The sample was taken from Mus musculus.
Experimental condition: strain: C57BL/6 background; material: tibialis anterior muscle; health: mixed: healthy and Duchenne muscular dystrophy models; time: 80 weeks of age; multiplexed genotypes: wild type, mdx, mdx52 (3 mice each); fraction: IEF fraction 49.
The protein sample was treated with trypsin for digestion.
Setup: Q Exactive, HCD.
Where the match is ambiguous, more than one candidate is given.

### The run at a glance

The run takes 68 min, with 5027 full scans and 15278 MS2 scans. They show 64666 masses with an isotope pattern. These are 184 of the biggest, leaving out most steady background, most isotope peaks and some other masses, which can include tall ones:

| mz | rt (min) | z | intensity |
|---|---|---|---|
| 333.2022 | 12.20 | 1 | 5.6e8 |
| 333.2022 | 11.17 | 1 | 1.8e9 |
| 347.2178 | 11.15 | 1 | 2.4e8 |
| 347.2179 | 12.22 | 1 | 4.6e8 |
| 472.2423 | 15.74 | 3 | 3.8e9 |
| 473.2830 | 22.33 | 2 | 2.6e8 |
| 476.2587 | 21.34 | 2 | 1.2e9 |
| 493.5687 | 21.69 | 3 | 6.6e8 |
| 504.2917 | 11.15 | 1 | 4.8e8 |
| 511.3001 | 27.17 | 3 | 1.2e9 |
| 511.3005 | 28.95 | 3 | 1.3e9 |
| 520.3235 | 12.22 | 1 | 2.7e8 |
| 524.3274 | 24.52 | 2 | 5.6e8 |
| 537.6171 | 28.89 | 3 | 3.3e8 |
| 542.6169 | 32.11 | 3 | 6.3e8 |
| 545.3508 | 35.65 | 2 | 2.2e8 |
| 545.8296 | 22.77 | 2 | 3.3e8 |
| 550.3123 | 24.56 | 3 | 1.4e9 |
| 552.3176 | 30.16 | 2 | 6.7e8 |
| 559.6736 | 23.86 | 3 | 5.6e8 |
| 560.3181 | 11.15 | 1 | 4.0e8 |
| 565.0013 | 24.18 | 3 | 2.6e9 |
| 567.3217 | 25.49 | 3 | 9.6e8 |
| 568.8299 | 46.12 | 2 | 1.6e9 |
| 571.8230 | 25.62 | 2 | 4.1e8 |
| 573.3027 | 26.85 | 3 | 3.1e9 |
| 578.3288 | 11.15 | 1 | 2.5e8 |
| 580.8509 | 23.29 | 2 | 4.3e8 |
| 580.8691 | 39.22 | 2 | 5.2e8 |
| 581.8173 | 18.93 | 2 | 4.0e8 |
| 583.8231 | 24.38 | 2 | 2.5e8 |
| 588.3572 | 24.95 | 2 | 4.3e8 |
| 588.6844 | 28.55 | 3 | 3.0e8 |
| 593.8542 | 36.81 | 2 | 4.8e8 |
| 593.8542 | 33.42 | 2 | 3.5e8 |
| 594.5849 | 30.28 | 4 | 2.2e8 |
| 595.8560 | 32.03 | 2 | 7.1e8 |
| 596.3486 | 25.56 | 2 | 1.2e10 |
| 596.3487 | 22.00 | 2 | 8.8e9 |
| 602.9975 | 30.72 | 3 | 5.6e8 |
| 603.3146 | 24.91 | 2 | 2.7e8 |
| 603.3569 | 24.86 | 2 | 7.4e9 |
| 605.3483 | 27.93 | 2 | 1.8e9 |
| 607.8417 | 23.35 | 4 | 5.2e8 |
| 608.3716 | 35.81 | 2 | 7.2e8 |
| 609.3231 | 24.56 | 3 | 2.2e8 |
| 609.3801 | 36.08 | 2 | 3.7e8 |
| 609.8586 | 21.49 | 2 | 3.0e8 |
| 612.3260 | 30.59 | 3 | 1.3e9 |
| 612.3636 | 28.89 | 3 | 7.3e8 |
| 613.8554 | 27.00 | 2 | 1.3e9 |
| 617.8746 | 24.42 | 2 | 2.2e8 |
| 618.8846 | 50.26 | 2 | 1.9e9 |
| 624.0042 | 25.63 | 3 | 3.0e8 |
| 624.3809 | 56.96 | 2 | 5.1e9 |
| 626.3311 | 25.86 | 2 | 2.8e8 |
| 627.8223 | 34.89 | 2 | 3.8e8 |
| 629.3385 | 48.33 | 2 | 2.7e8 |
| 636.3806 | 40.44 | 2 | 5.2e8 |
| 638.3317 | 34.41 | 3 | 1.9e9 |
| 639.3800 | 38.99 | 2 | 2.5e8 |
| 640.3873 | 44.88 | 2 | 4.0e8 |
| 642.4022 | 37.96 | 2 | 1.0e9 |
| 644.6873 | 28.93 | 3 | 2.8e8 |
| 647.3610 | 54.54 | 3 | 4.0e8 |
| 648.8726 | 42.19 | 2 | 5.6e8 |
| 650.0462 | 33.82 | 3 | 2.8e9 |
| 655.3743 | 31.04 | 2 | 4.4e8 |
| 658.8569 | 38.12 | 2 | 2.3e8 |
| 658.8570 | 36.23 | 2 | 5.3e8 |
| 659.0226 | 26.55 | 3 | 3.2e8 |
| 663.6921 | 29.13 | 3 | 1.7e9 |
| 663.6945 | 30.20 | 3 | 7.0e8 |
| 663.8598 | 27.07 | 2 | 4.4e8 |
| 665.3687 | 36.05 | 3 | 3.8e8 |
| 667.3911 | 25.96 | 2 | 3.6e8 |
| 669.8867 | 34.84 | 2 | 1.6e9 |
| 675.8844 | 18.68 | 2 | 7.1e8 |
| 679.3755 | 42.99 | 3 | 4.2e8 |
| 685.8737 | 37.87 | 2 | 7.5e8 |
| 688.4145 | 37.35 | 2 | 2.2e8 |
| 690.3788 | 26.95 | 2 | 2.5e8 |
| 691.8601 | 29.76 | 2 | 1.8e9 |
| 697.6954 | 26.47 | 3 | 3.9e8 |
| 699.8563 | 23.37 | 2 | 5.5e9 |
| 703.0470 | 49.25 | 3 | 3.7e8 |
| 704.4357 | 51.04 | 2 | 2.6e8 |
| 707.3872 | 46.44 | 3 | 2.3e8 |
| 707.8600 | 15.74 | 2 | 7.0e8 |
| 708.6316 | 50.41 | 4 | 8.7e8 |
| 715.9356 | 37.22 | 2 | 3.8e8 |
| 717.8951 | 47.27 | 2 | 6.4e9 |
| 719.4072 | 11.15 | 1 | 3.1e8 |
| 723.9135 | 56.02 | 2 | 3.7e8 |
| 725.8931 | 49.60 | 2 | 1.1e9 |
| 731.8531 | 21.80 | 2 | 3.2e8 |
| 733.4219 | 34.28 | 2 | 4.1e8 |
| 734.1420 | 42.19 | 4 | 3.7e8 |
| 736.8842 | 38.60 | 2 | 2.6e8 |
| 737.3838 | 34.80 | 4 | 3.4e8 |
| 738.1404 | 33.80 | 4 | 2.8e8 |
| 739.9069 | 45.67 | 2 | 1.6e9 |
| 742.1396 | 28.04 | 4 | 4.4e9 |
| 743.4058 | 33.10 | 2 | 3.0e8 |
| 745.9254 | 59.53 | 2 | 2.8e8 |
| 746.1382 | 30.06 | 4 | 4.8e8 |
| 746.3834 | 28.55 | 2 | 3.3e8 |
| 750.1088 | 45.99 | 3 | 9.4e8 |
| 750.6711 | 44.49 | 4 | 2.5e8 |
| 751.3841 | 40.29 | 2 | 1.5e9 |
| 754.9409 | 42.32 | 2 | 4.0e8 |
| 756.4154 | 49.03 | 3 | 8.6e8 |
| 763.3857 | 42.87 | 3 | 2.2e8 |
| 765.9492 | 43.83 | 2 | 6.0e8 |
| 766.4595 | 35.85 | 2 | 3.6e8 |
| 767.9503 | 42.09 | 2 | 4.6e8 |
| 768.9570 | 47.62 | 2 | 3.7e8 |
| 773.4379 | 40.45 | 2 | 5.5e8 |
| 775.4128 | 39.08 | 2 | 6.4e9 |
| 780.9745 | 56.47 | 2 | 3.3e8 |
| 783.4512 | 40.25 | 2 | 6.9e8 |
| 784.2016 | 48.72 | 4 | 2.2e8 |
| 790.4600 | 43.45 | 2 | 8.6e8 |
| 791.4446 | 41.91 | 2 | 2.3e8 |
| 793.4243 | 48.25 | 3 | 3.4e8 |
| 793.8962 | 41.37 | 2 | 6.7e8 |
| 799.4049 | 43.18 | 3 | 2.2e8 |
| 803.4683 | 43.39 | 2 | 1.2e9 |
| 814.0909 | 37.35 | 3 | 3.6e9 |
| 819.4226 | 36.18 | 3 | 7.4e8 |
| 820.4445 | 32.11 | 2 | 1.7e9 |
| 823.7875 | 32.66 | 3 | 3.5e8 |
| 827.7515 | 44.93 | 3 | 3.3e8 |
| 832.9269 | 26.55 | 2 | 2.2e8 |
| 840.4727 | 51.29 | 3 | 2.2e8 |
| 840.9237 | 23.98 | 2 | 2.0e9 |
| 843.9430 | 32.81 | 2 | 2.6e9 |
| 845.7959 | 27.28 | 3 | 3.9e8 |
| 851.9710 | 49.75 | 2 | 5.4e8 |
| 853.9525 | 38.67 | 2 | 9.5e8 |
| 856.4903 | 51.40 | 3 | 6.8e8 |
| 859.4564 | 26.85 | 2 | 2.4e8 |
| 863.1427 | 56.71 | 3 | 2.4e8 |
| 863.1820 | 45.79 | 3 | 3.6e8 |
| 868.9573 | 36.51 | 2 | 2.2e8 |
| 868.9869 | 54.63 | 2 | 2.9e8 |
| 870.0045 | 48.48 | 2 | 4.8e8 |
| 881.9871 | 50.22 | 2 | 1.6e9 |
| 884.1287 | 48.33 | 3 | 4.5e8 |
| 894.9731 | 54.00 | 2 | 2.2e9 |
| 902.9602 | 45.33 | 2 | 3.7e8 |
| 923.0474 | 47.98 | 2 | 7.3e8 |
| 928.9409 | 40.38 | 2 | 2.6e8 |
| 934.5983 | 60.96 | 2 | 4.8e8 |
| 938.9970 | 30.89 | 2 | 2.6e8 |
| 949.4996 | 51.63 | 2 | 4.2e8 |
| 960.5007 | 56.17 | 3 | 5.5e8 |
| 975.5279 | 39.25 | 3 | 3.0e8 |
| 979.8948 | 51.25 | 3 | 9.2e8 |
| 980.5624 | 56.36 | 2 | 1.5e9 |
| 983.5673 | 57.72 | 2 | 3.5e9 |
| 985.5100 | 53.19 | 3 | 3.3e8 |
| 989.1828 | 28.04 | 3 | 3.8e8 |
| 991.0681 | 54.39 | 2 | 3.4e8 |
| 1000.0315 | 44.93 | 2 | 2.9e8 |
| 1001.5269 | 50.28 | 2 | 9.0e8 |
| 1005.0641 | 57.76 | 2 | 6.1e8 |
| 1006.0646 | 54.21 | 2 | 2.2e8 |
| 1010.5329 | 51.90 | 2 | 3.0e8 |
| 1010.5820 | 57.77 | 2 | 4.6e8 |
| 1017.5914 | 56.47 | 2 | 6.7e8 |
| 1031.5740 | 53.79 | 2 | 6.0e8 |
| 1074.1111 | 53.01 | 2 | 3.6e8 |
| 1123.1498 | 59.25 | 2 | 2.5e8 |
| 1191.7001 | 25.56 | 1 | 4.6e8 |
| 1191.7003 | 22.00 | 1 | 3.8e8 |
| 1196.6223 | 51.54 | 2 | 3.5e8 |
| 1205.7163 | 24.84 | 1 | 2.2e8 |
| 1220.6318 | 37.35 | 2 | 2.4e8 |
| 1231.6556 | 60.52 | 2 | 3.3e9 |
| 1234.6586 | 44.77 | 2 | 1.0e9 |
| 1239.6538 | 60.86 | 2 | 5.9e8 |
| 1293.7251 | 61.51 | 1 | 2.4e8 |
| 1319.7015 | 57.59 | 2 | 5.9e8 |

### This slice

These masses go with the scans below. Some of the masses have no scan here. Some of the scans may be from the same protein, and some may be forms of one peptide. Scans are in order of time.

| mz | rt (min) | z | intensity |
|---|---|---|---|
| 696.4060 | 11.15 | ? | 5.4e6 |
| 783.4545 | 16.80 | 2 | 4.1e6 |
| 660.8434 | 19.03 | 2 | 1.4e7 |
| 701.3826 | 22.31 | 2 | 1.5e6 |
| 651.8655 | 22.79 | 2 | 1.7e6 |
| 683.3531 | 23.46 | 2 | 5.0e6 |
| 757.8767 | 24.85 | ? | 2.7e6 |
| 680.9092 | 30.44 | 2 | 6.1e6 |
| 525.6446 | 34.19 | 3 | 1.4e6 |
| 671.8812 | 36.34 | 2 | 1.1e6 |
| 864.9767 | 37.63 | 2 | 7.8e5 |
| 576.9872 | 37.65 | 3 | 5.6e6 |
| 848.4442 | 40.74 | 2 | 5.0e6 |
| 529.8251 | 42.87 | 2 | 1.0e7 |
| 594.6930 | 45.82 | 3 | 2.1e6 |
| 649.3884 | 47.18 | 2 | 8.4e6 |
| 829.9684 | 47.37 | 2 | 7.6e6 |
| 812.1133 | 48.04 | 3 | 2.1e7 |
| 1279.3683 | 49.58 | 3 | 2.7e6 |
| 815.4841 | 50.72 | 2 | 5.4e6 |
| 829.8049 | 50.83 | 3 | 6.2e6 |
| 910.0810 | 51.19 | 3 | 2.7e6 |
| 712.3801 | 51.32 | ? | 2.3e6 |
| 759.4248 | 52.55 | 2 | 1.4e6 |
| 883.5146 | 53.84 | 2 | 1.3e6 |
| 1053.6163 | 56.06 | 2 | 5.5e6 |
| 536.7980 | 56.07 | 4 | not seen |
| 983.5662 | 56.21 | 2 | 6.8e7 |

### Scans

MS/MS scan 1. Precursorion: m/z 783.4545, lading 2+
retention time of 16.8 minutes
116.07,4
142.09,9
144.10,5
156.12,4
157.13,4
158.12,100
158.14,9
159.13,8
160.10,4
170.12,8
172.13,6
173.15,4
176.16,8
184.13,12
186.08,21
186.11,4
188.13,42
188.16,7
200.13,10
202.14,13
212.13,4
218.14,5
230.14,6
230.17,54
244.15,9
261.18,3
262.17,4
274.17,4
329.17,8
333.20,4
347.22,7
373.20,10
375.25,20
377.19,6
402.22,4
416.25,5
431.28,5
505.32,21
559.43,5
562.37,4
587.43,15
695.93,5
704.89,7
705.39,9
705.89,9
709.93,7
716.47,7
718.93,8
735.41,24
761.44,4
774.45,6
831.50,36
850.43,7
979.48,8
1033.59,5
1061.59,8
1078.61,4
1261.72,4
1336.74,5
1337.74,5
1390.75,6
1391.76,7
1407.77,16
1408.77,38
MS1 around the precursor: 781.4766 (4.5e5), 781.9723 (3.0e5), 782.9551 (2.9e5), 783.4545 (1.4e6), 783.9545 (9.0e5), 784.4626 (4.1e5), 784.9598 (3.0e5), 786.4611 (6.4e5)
Best candidate: [+229.1629]-K[+229.1629]EDETEK[+229.1629]
Confidence in the match: 75%
Annotation:
230.17: tag ion
505.32: y2
559.43: a1
587.43: b1
716.47: b2
735.41: y4
774.45: precursor-H2O^2+
831.50: b3
850.43: y5
979.48: y6
1033.59: a5
1061.59: b5

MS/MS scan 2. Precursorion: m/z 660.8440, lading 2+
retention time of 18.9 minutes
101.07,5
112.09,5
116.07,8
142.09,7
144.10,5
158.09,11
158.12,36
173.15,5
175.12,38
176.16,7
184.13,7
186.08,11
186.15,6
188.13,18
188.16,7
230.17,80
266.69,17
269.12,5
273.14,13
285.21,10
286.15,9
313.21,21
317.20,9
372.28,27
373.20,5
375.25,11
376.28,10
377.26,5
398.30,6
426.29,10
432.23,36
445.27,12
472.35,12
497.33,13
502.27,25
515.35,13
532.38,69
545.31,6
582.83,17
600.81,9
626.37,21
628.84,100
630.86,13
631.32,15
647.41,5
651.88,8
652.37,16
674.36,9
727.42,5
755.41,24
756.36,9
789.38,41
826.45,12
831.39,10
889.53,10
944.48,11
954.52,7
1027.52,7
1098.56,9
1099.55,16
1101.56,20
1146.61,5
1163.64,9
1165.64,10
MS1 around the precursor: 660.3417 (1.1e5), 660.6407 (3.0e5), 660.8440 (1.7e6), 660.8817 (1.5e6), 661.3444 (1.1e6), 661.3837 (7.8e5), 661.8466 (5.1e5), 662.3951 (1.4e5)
Best candidate: [+229.1629]-M[+15.9949]IAEEAQQR
Confidence in the match: 90%
Annotation:
101.07: immonium Q
112.09: immonium R-NH3
158.09: y1-NH3
175.12: y1
230.17: tag ion
286.15: y2-NH3
426.29: b2-CH4SO
497.33: b3-CH4SO
502.27: y4
626.37: b4-CH4SO
628.84: precursor-CH4SO^2+
631.32: y5
755.41: b5-CH4SO
826.45: b6-CH4SO
831.39: y7
944.48: y8
954.52: b7-CH4SO

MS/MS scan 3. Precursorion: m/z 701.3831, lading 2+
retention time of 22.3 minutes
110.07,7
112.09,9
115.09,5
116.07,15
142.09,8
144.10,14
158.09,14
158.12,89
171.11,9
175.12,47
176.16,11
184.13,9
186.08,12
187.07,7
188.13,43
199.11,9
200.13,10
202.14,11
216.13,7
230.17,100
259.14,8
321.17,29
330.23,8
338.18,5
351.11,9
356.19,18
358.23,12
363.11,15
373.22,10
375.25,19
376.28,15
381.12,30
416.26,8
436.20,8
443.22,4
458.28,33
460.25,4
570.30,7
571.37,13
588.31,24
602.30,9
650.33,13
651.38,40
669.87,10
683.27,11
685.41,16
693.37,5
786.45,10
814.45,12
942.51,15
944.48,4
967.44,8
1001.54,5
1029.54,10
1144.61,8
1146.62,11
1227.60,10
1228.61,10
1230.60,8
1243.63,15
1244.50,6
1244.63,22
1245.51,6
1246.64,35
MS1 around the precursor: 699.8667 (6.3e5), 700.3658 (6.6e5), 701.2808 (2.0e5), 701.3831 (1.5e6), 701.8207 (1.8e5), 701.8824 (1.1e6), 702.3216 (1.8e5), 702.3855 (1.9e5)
Best candidate: [+229.1629]-K[+100.0160]LNEQSPTR
Confidence in the match: 90%
Annotation:
112.09: immonium R-NH3
158.09: y1-NH3
175.12: y1
230.17: tag ion
259.14: y2-NH3
356.19: y3-NH3
373.22: y3
443.22: y4-NH3
458.28: b1
460.25: y4
570.30: y5-H2O
571.37: b2
588.31: y5
685.41: b3
786.45: a4
814.45: b4
942.51: b5
944.48: y8
1001.54: a6
1029.54: b6

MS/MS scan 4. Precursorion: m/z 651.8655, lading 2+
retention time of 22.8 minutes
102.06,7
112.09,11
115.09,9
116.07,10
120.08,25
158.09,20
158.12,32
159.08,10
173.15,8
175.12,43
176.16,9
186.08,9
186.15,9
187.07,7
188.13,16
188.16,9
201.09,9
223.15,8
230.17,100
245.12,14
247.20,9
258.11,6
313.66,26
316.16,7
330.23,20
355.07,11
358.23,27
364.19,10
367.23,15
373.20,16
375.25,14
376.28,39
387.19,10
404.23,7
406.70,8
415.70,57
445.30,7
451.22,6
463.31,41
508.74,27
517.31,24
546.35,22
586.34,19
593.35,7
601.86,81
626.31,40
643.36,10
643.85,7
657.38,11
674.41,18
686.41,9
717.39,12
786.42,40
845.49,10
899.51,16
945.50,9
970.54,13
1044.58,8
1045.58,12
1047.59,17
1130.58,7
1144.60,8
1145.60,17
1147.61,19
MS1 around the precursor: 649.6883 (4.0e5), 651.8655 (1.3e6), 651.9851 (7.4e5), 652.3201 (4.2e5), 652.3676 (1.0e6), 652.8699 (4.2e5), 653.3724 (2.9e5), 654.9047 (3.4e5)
Best candidate: [+229.1629]-QK[+100.0160]AEIAASR
Confidence in the match: 90%
Annotation:
102.06: immonium E
112.09: immonium R-NH3
158.09: y1-NH3
175.12: y1
230.17: tag ion
245.12: y2-NH3
316.16: y3-NH3
330.23: a1
358.23: b1
404.23: y4
517.31: y5
586.34: b2
657.38: b3
717.39: y7
786.42: b4
899.51: b5
945.50: y8
970.54: b6

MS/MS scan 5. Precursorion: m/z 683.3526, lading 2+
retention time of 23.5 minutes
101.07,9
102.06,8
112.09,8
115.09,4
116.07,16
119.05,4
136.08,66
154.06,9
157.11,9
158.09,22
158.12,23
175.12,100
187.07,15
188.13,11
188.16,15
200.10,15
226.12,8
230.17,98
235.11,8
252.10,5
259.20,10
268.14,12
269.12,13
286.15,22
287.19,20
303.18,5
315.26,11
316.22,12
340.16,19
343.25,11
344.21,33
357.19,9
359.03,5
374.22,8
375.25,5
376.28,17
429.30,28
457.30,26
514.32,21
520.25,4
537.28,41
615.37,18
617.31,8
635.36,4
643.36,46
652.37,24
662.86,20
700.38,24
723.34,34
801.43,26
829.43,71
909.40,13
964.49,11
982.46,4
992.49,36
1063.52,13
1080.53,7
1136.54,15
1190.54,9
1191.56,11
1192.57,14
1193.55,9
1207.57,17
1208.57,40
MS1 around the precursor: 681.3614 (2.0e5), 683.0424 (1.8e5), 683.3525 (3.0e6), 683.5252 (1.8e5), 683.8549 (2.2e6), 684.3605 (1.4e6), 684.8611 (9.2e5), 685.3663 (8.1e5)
Best candidate: [+229.1629]-GGLGEGEYAQR
Confidence in the match: 99%
Annotation:
101.07: immonium Q
102.06: immonium E
112.09: immonium R-NH3
136.08: immonium Y
157.11: y1-H2O
158.09: y1-NH3
175.12: y1
187.07: int GE
200.10: int AQ
230.17: tag ion
235.11: int YA
259.20: a1
286.15: y2-NH3
287.19: b1
303.18: y2
316.22: a2
344.21: b2
357.19: y3-NH3
374.22: y3
429.30: a3
457.30: b3
514.32: b4
520.25: y4-NH3
537.28: y4
615.37: a5
643.36: b5
700.38: b6
723.34: y6
801.43: a7
829.43: b7
909.40: y8
964.49: a8
992.49: b8
1063.52: b9

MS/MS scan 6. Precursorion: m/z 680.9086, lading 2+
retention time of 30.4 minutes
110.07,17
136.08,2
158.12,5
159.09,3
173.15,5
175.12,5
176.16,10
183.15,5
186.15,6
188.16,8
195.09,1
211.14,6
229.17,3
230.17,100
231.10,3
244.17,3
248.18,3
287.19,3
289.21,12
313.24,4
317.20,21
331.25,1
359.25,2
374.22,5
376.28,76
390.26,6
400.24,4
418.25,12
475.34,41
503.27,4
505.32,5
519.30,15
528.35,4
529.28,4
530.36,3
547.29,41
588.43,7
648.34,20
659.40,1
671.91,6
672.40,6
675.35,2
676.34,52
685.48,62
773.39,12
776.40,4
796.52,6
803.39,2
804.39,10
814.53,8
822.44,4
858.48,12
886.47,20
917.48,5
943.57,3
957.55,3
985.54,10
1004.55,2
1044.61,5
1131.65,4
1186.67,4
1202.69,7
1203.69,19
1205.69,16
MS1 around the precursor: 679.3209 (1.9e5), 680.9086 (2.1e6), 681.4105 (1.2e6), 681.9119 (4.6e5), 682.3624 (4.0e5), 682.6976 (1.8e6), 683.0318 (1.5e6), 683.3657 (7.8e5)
Best candidate: [+229.1629]-STEEPIVK[+229.1629]
Confidence in the match: 99%
Annotation:
183.15: int PI-CO
211.14: int PI
230.17: tag ion
231.10: int TE
289.21: a1
317.20: b1
359.25: y1-NH3
376.28: y1
390.26: a2
400.24: b2-H2O
418.25: b2
475.34: y2
519.30: a3
529.28: b3-H2O
547.29: b3
588.43: y3
648.34: a4
671.91: precursor-H2O^2+
672.40: precursor-H2O^2+ 13C
676.34: b4
685.48: y4
773.39: b5
796.52: y5-H2O
814.53: y5
858.48: a6
886.47: b6
943.57: y6
957.55: a7
985.54: b7
1044.61: y7

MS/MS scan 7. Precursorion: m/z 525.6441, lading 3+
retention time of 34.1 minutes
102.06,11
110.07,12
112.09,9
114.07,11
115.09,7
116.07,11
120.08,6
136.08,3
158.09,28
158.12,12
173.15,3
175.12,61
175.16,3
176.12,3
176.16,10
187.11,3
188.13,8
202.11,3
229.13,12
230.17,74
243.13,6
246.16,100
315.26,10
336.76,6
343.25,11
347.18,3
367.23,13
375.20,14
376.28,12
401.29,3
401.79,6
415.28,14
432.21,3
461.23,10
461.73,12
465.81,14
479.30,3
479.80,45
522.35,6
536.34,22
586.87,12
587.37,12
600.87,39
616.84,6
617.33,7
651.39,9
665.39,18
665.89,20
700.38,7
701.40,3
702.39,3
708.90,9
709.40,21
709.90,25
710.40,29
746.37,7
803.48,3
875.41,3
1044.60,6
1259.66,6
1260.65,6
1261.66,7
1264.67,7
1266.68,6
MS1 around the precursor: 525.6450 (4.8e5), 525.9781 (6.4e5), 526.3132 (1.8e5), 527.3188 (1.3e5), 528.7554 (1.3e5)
Best candidate: [+229.1629]-LK[+229.1629]EELEEAR
Confidence in the match: 99%
Annotation:
102.06: immonium E
112.09: immonium R-NH3
158.09: y1-NH3
175.12: y1
229.13: y2-NH3
230.17: tag ion
243.13: int EL
246.16: y2
315.26: a1
343.25: b1
375.20: y3
415.28: b3^2+
479.80: b4^2+
536.34: b5^2+
600.87: b6^2+
616.84: y8^2+
617.33: y5
665.39: b7^2+
665.89: b7^2+ 13C
746.37: y6
875.41: y7

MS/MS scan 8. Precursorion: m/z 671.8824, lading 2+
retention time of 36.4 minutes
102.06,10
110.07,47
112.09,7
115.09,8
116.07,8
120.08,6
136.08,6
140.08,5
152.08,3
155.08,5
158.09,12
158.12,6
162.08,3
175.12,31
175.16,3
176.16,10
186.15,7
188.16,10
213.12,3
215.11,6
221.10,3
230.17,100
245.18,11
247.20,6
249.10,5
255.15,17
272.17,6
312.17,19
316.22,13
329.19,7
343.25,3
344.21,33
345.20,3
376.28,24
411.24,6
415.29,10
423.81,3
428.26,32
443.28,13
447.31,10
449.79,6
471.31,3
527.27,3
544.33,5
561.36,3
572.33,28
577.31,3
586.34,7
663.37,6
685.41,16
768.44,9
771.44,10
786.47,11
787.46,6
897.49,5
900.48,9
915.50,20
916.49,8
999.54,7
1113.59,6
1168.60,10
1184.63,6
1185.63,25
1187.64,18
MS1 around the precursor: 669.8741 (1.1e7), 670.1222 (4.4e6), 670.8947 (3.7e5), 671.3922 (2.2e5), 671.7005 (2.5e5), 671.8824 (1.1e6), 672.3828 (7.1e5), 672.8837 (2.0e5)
Best candidate: [+229.1629]-NVELTEVGPR
Confidence in the match: 99%
Annotation:
102.06: immonium E
112.09: immonium R-NH3
155.08: int GP
158.09: y1-NH3
175.12: y1
230.17: tag ion
255.15: y2-NH3
272.17: y2
312.17: y3-NH3
316.22: a1
329.19: y3
344.21: b1
411.24: y4-NH3
415.29: a2
428.26: y4
443.28: b2
544.33: a3
572.33: b3
663.37: precursor-NH3^2+
685.41: b4
768.44: b5-H2O
771.44: y7
786.47: b5
897.49: b6-H2O
900.48: y8
915.50: b6
999.54: y9

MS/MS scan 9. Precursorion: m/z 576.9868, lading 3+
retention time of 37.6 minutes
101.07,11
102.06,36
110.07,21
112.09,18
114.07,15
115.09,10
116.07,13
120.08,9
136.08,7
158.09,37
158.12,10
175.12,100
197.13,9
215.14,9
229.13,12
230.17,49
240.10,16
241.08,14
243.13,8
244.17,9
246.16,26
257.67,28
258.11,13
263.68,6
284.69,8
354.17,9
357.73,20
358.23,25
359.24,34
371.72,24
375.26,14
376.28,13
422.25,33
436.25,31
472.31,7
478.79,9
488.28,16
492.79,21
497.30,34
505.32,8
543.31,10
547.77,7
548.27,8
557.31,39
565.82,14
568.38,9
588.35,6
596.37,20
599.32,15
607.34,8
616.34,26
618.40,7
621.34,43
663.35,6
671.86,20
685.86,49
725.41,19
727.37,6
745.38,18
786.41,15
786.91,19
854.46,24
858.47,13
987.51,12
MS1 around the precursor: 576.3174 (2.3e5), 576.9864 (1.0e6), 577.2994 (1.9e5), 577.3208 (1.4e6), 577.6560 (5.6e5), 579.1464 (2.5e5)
Best candidate: [+229.1629]-QRVEELEQELAR
Confidence in the match: 99%
Annotation:
101.07: immonium Q
102.06: immonium E
112.09: immonium R-NH3
158.09: y1-NH3
175.12: y1
215.14: int EL-CO
229.13: y2-NH3
230.17: tag ion
240.10: int EQ-H2O
243.13: int EL
246.16: y2
257.67: b2^2+
258.11: int EQ
358.23: b1
359.24: y3
371.72: b4^2+
436.25: b5^2+
488.28: y4
492.79: b6^2+
497.30: b2-NH3
557.31: b7^2+
596.37: b3-NH3
599.32: y5-NH3
616.34: y5
621.34: b8^2+
685.86: b9^2+
725.41: b4-NH3
727.37: y6-H2O
745.38: y6
854.46: b5-NH3
858.47: y7
987.51: y8

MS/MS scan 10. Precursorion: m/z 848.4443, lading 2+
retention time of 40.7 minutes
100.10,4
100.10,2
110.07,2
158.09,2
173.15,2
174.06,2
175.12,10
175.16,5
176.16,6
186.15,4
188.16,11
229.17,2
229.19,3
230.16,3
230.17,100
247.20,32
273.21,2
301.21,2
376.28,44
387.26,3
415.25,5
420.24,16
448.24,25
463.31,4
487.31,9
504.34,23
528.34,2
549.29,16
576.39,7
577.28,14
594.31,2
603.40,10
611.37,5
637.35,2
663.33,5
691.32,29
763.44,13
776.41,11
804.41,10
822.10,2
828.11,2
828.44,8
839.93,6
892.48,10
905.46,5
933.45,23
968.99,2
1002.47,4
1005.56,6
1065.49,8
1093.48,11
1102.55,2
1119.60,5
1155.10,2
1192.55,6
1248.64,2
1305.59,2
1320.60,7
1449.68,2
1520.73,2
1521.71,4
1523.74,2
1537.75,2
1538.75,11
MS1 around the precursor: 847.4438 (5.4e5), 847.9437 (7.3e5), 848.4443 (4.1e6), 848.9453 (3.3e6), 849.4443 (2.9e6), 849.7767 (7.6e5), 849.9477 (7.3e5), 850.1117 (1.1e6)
Best candidate: [+229.1629]-W[+31.9898]ENLEC[+57.0215]VQK[+229.1629]
Confidence in the match: 90%
Annotation:
230.17: tag ion
376.28: y1
420.24: a1
448.24: b1
487.31: y2-NH3
504.34: y2
549.29: a2
577.28: b2
603.40: y3
663.33: a3
691.32: b3
763.44: y4
776.41: a4
804.41: b4
839.93: precursor-NH3^2+
892.48: y5
905.46: a5
933.45: b5
1005.56: y6
1065.49: a6
1093.48: b6
1119.60: y7
1192.55: b7
1248.64: y8
1320.60: b8

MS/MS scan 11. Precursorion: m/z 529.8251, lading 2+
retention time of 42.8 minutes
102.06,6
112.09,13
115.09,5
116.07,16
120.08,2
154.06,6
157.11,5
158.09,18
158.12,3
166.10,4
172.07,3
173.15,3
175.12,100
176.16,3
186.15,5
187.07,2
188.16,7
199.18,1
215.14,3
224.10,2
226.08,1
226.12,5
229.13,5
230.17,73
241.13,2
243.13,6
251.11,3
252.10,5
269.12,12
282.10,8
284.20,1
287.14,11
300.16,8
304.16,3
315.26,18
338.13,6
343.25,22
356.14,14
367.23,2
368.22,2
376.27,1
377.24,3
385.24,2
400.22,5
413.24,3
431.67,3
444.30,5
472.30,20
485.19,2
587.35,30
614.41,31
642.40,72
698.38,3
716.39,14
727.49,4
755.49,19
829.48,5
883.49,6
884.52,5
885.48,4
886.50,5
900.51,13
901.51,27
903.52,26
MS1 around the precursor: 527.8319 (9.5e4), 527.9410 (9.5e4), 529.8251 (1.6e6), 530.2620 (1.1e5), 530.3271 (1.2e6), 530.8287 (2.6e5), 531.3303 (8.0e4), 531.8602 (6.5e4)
Best candidate: [+229.1629]-IEGLIER
Confidence in the match: 85%
Next best: [+229.1629]-LEGLLER (5%)
These differ only by I and L, which have the same mass.
Annotation (first sequence):
102.06: immonium E
112.09: immonium R-NH3
157.11: y1-H2O
158.09: y1-NH3
175.12: y1
187.07: int EG
215.14: int IE-CO
230.17: tag ion
243.13: int IE
284.20: int GLI
287.14: y2-NH3
300.16: int EGL
304.16: y2
315.26: a1
343.25: b1
400.22: y3-NH3
413.24: int EGLI
444.30: a2
472.30: b2
587.35: y5
614.41: a4
642.40: b4
698.38: y6-H2O
716.39: y6
727.49: a5
755.49: b5
884.52: b6

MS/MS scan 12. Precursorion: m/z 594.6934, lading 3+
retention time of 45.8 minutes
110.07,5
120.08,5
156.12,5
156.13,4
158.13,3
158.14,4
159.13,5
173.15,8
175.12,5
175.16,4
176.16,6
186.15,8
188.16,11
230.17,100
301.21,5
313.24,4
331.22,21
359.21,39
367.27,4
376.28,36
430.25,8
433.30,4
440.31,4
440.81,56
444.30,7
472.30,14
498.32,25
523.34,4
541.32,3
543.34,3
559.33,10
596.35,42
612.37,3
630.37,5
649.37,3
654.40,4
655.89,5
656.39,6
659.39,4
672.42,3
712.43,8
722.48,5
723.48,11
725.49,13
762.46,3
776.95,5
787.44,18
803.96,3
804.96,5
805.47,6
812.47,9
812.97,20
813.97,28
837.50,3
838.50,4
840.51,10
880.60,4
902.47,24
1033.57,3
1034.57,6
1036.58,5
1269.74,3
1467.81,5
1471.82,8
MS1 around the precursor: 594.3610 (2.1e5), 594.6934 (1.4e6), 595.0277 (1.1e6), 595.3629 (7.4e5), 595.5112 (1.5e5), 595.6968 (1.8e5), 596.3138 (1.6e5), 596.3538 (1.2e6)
Best candidate: [+229.1629]-K[+100.0160]TIDDFK[+229.1629]K[+229.1629]
Confidence in the match: 90%
Annotation:
120.08: immonium F
230.17: tag ion
367.27: y2^2+
376.28: y1
440.81: y3^2+
498.32: y4^2+
541.32: b2-H2O
559.33: b2
612.37: y6^2+
654.40: b3-H2O
672.42: b3
787.44: b4
880.60: y3
902.47: b5

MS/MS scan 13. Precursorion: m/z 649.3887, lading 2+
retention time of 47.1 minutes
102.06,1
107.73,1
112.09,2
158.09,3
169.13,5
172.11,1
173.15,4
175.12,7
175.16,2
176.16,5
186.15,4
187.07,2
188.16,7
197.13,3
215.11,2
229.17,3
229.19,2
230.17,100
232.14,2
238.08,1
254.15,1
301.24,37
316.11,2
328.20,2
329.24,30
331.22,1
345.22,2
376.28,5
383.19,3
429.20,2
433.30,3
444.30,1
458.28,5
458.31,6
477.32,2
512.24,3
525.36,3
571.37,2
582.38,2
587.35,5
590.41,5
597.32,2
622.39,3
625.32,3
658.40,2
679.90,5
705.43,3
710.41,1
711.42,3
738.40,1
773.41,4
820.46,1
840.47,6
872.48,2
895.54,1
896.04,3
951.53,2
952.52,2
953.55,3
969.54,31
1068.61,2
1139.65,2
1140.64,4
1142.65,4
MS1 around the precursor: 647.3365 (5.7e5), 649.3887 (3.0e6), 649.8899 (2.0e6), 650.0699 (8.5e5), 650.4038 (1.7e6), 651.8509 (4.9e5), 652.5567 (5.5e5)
Best candidate: [+229.1629]-VPVGEELLGR
Confidence in the match: 99%
Annotation:
102.06: immonium E
112.09: immonium R-NH3
158.09: y1-NH3
169.13: int PV-CO
175.12: y1
187.07: int GE
197.13: int PV
215.11: y2-NH3
230.17: tag ion
232.14: y2
254.15: int PVG
301.24: a1
316.11: int GEE
328.20: y3-NH3
329.24: b1
345.22: y3
383.19: int PVGE
429.20: int GEEL
458.31: y4
512.24: int PVGEE
525.36: b3
582.38: b4
587.35: y5
625.32: int PVGEEL
711.42: b5
773.41: y7
840.47: b6
872.48: y8
951.53: y9-H2O
952.52: y9-NH3
953.55: b7
969.54: y9

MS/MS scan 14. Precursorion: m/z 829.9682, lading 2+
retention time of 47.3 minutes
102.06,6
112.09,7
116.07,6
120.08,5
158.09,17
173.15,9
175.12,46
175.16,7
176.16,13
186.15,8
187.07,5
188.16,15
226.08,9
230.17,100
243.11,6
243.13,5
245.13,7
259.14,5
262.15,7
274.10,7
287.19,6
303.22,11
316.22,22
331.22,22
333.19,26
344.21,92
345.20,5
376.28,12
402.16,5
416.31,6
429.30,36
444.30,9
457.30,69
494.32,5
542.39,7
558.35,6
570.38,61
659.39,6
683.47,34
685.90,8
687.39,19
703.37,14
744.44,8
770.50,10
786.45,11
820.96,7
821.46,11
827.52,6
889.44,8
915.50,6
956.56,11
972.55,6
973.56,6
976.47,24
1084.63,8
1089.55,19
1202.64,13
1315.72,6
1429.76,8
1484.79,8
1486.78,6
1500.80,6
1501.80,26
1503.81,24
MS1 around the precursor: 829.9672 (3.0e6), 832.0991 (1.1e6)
Best candidate: [+229.1629]-NLLLSGEQLEASR
Confidence in the match: 99%
Annotation:
102.06: immonium E
112.09: immonium R-NH3
158.09: y1-NH3
175.12: y1
187.07: int GE
230.17: tag ion
243.13: int LE
245.13: y2-NH3
262.15: y2
274.10: int SGE
316.22: a1
333.19: y3
344.21: b1
402.16: int SGEQ
429.30: a2
457.30: b2
542.39: a3
570.38: b3
683.47: b4
703.37: y6
770.50: b5
820.96: precursor-H2O^2+
821.46: precursor-NH3^2+
827.52: b6
889.44: y8
956.56: b7
976.47: y9
1084.63: b8
1089.55: y10
1202.64: y11
1315.72: y12

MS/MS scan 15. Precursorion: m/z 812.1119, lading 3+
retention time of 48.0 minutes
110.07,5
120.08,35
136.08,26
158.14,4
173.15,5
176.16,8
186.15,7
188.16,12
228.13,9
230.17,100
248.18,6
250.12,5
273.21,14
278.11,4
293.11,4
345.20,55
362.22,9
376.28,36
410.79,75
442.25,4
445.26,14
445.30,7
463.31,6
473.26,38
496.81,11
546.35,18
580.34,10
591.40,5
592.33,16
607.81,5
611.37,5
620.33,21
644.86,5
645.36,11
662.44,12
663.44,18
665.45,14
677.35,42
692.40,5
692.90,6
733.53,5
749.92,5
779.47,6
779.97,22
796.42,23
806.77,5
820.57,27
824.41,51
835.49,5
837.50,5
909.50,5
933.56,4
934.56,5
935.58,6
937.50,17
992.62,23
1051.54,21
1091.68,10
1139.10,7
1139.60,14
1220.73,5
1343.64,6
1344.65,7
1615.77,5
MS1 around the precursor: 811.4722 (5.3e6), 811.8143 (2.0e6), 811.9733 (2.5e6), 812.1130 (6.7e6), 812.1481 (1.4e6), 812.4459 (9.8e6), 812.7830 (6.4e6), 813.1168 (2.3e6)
Best candidate: [+229.1629]-DQFGFINYEVGDSK[+229.1629]K[+229.1629]
Confidence in the match: 99%
Annotation:
120.08: immonium F
136.08: immonium Y
228.13: int IN
230.17: tag ion
250.12: int NY-CO
278.11: int NY
293.11: int YE
345.20: b1
376.28: y1
410.79: y3^2+
445.26: a2
445.30: int SK[+229.1629]
473.26: b2
496.81: y5^2+
546.35: y6^2+
592.33: a3
620.33: b3
677.35: b4
692.40: y8^2+
692.90: y8^2+ 13C
733.53: y2
796.42: a5
820.57: y3
824.41: b5
909.50: a6
937.50: b6
992.62: y5
1051.54: b7
1091.68: y6
1220.73: y7
1343.64: b9
1344.65: b9 13C

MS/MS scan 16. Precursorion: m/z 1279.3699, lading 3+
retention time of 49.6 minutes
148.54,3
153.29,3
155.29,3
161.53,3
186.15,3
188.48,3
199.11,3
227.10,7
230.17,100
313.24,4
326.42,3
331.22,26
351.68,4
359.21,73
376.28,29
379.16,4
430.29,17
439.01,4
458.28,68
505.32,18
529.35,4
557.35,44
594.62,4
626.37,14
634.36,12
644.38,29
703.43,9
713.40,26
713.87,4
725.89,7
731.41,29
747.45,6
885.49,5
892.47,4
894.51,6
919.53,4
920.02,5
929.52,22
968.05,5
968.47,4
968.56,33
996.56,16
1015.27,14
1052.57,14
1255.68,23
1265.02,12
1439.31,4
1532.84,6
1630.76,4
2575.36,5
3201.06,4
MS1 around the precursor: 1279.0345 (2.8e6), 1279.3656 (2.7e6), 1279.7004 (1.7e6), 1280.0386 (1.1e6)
Best candidate: [+229.1629]-EVVSSPTPESTTLRQ[+0.9840]GPPQK[+229.1629]PYTFLEEK[+229.1629] at M+2
Confidence in the match: 50%
Next best: [+229.1629]-EVVSSPTPESTTLRQGPPQK[+229.1629]PYTFLEEK[+229.1629] at M+3 (35%)
A deamidated peptide is hard to tell from a heavier isotope of the unmodified one.
Annotation (first sequence):
199.11: int PT
227.10: int PE
230.17: tag ion
331.22: a1
359.21: b1
376.28: y1
430.29: a2
458.28: b2
505.32: y2
529.35: a3
557.35: b3
626.37: b4-H2O
634.36: y3
644.38: b4
713.40: b5-H2O
731.41: b5
747.45: y4
894.51: y5
919.53: y11^2+
920.02: y11^2+ 13C
929.52: b7
968.05: y12^2+
968.56: y12^2+ 13C
996.56: y13^2+
1052.57: y14-NH3^2+
1255.68: y8

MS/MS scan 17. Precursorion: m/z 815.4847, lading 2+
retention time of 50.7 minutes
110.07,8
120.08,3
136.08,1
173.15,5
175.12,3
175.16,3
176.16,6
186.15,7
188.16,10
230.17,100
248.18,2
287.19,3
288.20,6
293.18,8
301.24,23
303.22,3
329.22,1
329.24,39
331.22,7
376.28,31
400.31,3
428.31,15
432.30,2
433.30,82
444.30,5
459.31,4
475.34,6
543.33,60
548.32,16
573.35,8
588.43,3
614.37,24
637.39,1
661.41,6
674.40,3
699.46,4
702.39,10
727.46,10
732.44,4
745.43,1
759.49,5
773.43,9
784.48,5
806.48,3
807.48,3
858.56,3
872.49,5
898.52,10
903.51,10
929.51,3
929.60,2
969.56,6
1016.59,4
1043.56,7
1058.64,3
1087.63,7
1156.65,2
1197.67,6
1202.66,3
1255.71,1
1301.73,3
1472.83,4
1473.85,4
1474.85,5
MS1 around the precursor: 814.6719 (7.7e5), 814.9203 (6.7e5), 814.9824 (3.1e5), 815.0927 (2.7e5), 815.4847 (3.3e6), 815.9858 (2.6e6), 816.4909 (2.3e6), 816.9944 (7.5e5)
Best candidate: [+229.1629]-VVDALGNAIDGK[+229.1629]
Confidence in the match: 99%
Annotation:
230.17: tag ion
301.24: a1
329.24: b1
376.28: y1
400.31: a2
428.31: b2
433.30: y2
543.33: b3
548.32: y3
614.37: b4
661.41: y4
699.46: a5
727.46: b5
732.44: y5
784.48: b6
806.48: precursor-H2O^2+
898.52: b7
903.51: y7
969.56: b8
1016.59: y8
1087.63: y9
1197.67: b10
1202.66: y10
1301.73: y11

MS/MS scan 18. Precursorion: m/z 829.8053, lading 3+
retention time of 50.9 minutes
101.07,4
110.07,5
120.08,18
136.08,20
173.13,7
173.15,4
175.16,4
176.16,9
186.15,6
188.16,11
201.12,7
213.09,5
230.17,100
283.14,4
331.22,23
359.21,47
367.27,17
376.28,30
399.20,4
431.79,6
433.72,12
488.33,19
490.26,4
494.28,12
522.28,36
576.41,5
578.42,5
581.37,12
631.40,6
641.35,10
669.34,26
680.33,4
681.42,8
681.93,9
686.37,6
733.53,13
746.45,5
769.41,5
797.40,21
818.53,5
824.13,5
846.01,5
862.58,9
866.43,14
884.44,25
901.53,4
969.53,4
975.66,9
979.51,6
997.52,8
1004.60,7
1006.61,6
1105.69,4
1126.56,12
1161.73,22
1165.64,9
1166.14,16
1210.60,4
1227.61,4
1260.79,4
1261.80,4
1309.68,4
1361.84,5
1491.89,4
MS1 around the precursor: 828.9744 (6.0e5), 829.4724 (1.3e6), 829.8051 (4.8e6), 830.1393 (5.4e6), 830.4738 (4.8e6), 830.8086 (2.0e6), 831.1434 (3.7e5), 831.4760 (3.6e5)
Best candidate: [+229.1629]-EYFQSLETVGELEK[+229.1629]K[+229.1629]
Confidence in the match: 99%
Annotation:
101.07: immonium Q
120.08: immonium F
136.08: immonium Y
173.13: int SL-CO
201.12: int SL
230.17: tag ion
331.22: a1
359.21: b1
367.27: y2^2+
376.28: y1
431.79: y3^2+
488.33: y4^2+
494.28: a2
522.28: b2
581.37: y6^2+
641.35: a3
669.34: b3
681.42: y8^2+
681.93: y8^2+ 13C
733.53: y2
769.41: a4
797.40: b4
824.13: precursor-NH3^3+
846.01: y11^2+
862.58: y3
866.43: b5-H2O
884.44: b5
901.53: y12-NH3^2+
969.53: a6
975.66: y4
979.51: b6-H2O
997.52: b6
1126.56: b7
1161.73: y6
1227.61: b8
1260.79: y7
1261.80: y7 13C
1361.84: y8

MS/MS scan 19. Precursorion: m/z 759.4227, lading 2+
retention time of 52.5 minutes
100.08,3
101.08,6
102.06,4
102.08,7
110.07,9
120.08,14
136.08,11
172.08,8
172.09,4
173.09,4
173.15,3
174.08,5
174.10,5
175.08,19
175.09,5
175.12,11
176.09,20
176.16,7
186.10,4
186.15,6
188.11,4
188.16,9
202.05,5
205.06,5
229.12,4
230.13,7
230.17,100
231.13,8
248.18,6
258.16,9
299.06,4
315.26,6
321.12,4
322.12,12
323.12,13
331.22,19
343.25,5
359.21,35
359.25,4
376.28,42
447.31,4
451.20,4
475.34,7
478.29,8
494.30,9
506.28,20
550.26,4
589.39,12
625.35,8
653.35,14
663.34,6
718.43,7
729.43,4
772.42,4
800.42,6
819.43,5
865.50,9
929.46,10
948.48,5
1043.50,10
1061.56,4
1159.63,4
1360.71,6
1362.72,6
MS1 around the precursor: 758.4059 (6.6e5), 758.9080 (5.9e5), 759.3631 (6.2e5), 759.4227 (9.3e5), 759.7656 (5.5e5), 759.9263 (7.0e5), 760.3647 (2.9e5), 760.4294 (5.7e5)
Best candidate: [+229.1629]-EFFFENVK[+229.1629]
Confidence in the match: 99%
Annotation:
102.06: immonium E
120.08: immonium F
230.17: tag ion
331.22: a1
359.21: b1
359.25: y1-NH3
376.28: y1
475.34: y2
478.29: a2
506.28: b2
589.39: y3
625.35: a3
653.35: b3
718.43: y4
772.42: a4
800.42: b4
865.50: y5
929.46: b5
1043.50: b6
1159.63: y7

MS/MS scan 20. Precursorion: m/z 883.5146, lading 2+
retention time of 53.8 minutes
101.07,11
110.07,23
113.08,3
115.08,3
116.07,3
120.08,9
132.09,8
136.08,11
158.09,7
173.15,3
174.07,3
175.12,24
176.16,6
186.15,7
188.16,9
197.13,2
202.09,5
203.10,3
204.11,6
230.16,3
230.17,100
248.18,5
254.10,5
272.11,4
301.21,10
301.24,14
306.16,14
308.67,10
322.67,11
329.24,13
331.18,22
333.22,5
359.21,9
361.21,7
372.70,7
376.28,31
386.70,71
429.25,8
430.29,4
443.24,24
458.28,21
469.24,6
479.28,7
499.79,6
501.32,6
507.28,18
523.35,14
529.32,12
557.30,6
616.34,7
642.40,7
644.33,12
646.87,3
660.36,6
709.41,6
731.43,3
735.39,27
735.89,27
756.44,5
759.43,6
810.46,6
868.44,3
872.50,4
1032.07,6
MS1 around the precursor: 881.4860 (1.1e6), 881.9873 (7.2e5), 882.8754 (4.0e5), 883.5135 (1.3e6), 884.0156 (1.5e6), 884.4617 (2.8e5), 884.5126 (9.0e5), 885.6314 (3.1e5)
Best candidate: [+229.1629]-VEALNSLTGEFK[+229.1629]
Confidence in the match: 99%
Annotation:
120.08: immonium F
230.17: tag ion
301.24: a1
329.24: b1
376.28: y1
430.29: a2
458.28: b2
501.32: a3
523.35: y2
529.32: b3
642.40: b4
709.41: y4
756.44: b5
810.46: y5

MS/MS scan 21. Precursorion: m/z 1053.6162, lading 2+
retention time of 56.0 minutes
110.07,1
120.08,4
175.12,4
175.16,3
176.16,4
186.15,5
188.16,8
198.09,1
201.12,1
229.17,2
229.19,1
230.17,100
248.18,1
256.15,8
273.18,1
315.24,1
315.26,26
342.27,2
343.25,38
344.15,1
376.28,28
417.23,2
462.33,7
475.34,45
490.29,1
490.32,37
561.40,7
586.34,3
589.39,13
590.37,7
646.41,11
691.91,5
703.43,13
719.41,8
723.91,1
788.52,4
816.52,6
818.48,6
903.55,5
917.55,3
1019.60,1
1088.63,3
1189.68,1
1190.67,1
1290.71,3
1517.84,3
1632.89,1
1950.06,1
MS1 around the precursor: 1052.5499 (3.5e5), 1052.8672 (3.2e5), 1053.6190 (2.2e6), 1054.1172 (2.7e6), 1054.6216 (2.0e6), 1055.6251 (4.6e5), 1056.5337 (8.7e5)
Best candidate: [+229.1629]-IFVGGLSANTVVEDVK[+229.1629]
Confidence in the match: 99%
Annotation:
120.08: immonium F
201.12: int LS
230.17: tag ion
315.26: a1
343.25: b1
344.15: int VED
376.28: y1
462.33: a2
475.34: y2
490.32: b2
561.40: a3
589.39: b3
590.37: y3
646.41: b4
703.43: b5
719.41: y4
788.52: a6
816.52: b6
818.48: y5
903.55: b7
917.55: y6
1088.63: b9
1189.68: b10
1290.71: y10
1517.84: y13

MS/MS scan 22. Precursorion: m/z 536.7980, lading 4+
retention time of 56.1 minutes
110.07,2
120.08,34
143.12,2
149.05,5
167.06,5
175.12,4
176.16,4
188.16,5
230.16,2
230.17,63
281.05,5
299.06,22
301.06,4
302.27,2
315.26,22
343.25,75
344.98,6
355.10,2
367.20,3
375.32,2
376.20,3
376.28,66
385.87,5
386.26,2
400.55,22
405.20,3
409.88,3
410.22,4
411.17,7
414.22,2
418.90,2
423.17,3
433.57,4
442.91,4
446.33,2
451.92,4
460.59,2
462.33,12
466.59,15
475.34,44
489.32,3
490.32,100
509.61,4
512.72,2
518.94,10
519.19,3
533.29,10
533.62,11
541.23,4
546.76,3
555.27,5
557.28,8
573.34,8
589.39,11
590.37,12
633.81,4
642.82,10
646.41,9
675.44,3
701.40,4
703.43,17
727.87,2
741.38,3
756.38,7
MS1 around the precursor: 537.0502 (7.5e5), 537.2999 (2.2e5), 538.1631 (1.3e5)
Against scan 21, the neutral mass is about 37.95 Da heavier. Shared peaks include that scan's b1, b2, b3, b4, b5, y1, y2 and y3.
Best candidate: [+229.1629]-IFVGGLSANTVVEDVK[+229.1629] plus a calcium ion in place of two protons (+37.947 Da), site not determined
Confidence in the match: 90%
Annotation:
120.08: immonium F
230.17: tag ion
315.26: a1
343.25: b1
376.28: y1
462.33: a2
475.34: y2
490.32: b2
573.34: y3-NH3
589.39: b3
590.37: y3
646.41: b4
675.44: a5
703.43: b5
741.38: y12-NH3^2+

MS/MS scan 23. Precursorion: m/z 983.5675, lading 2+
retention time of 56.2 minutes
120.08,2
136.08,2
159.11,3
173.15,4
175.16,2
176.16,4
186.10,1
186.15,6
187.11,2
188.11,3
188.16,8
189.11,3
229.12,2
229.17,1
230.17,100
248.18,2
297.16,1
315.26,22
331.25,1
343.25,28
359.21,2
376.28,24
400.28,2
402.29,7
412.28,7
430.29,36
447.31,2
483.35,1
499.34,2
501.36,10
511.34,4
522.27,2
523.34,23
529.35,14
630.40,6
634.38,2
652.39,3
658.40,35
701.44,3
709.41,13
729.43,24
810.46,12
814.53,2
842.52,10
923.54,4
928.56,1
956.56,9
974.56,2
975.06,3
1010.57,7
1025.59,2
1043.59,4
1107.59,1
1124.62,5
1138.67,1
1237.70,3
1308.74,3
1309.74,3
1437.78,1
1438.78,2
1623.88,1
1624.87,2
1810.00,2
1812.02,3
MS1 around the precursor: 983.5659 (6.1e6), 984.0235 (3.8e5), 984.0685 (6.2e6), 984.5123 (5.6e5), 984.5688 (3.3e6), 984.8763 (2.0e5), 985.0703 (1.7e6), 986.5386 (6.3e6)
Compared with scan 20, the neutral mass is about 200.11 Da heavier. Shared peaks include scan 20's y1, y2, y4 and y5. Shifted by that mass: scan 20's b1 to 529.35 (b3 here), b2 to 658.40 (b4 here), b3 to 729.43 (b5 here), b4 to 842.52 (b6 here), b5 to 956.56 (b7 here).
Best candidate: [+229.1629]-LSVEALNSLTGEFK[+229.1629]
Confidence in the match: 99%
Annotation:
120.08: immonium F
159.11: int SV-CO
187.11: int SV
229.12: int VE
230.17: tag ion
315.26: a1
343.25: b1
376.28: y1
402.29: a2
412.28: b2-H2O
430.29: b2
501.36: a3
511.34: b3-H2O
523.34: y2
529.35: b3
630.40: a4
634.38: y3-H2O
652.39: y3
658.40: b4
701.44: a5
709.41: y4
729.43: b5
810.46: y5
814.53: a6
842.52: b6
923.54: y6
928.56: a7
956.56: b7
974.56: precursor-H2O^2+
975.06: precursor-NH3^2+
1010.57: y7
1025.59: b8-H2O
1043.59: b8
1107.59: y8-NH3
1124.62: y8
1138.67: b9-H2O
1237.70: y9
1308.74: y10
1309.74: y10 13C
1437.78: y11
1438.78: y11 13C
1623.88: y13
1624.87: y13 13C

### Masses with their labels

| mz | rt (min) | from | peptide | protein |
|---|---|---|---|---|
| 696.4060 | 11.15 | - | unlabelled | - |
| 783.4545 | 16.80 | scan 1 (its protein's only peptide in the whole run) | [+229.1629]-K[+229.1629]EDETEK[+229.1629] (uncertain) | Kcnk10, if the peptide is right (rests on one peptide) |
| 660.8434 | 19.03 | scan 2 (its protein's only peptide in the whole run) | [+229.1629]-M[+15.9949]IAEEAQQR | L2hgdh (rests on one peptide) |
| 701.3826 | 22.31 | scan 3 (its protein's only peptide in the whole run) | [+229.1629]-K[+100.0160]LNEQSPTR | Sec22b (rests on one peptide) |
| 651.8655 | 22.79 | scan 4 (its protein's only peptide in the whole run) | [+229.1629]-QK[+100.0160]AEIAASR | Jph2 (or a close relative) (rests on one peptide) |
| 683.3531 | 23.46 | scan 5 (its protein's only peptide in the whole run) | [+229.1629]-GGLGEGEYAQR | Speg (rests on one peptide) |
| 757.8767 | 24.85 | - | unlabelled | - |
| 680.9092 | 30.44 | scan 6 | [+229.1629]-STEEPIVK[+229.1629] | Cul3 |
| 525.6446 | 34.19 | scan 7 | [+229.1629]-LK[+229.1629]EELEEAR | Eif4g1 |
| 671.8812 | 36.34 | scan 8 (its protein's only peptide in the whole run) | [+229.1629]-NVELTEVGPR | Imp4 (rests on one peptide) |
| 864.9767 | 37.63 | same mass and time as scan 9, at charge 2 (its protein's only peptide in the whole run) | [+229.1629]-QRVEELEQELAR | Uba5 (rests on one peptide) |
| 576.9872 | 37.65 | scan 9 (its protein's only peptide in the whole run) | [+229.1629]-QRVEELEQELAR | Uba5 (rests on one peptide) |
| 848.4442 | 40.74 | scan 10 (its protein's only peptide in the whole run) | [+229.1629]-W[+31.9898]ENLEC[+57.0215]VQK[+229.1629] | Mrc1 (rests on one peptide) |
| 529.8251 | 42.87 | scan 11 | [+229.1629]-IEGLIER | Cul3 |
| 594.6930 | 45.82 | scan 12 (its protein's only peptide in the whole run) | [+229.1629]-K[+100.0160]TIDDFK[+229.1629]K[+229.1629] | Uri1 (rests on one peptide) |
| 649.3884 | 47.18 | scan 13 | [+229.1629]-VPVGEELLGR | Atp5f1a |
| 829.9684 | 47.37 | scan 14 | [+229.1629]-NLLLSGEQLEASR | Sfxn3 |
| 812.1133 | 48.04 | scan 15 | [+229.1629]-DQFGFINYEVGDSK[+229.1629]K[+229.1629] | Csde1 |
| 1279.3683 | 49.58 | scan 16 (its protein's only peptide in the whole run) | [+229.1629]-EVVSSPTPESTTLRQ[+0.9840]GPPQK[+229.1629]PYTFLEEK[+229.1629] at M+2 (uncertain) | Speg (rests on one peptide) |
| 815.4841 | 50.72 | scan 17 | [+229.1629]-VVDALGNAIDGK[+229.1629] | Atp5f1a |
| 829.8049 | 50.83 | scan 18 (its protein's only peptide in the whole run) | [+229.1629]-EYFQSLETVGELEK[+229.1629]K[+229.1629] | Ttn (rests on one peptide) |
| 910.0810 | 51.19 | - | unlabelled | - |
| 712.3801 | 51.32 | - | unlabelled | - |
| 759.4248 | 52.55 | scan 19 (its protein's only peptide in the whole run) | [+229.1629]-EFFFENVK[+229.1629] | Ocrl (rests on one peptide) |
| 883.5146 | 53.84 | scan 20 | [+229.1629]-VEALNSLTGEFK[+229.1629] | Ckm |
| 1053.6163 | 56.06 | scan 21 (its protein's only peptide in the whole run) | [+229.1629]-IFVGGLSANTVVEDVK[+229.1629] | Msi2 (rests on one peptide) |
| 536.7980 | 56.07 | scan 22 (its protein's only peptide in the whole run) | [+229.1629]-IFVGGLSANTVVEDVK[+229.1629] and a calcium ion in place of two protons (+37.947 Da), position not fixed by the fragments | Msi2 (rests on one peptide) |
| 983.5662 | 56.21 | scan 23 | [+229.1629]-LSVEALNSLTGEFK[+229.1629] | Ckm |

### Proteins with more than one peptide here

- Scans 5 and 16: 2 peptides of Striated muscle-specific serine/threonine-protein kinase (Speg, Q62407). These scans cover residues 2061-2071 and 2940-2967 of its 3262 residues.
- Scans 6 and 11: 2 peptides of Cullin-3 (Cul3, Q9JLV5). These scans cover residues 255-262 and 745-751 of its 768 residues.
- Scans 13 and 17: 2 peptides of ATP synthase F(1) complex subunit alpha, mitochondrial (Atp5f1a, Q03265). These scans cover residues 140-161 of its 553 residues.
- Scans 20 and 23: 2 peptides of Creatine kinase M-type (Ckm, P07310). These scans cover residues 157-170 of its 381 residues.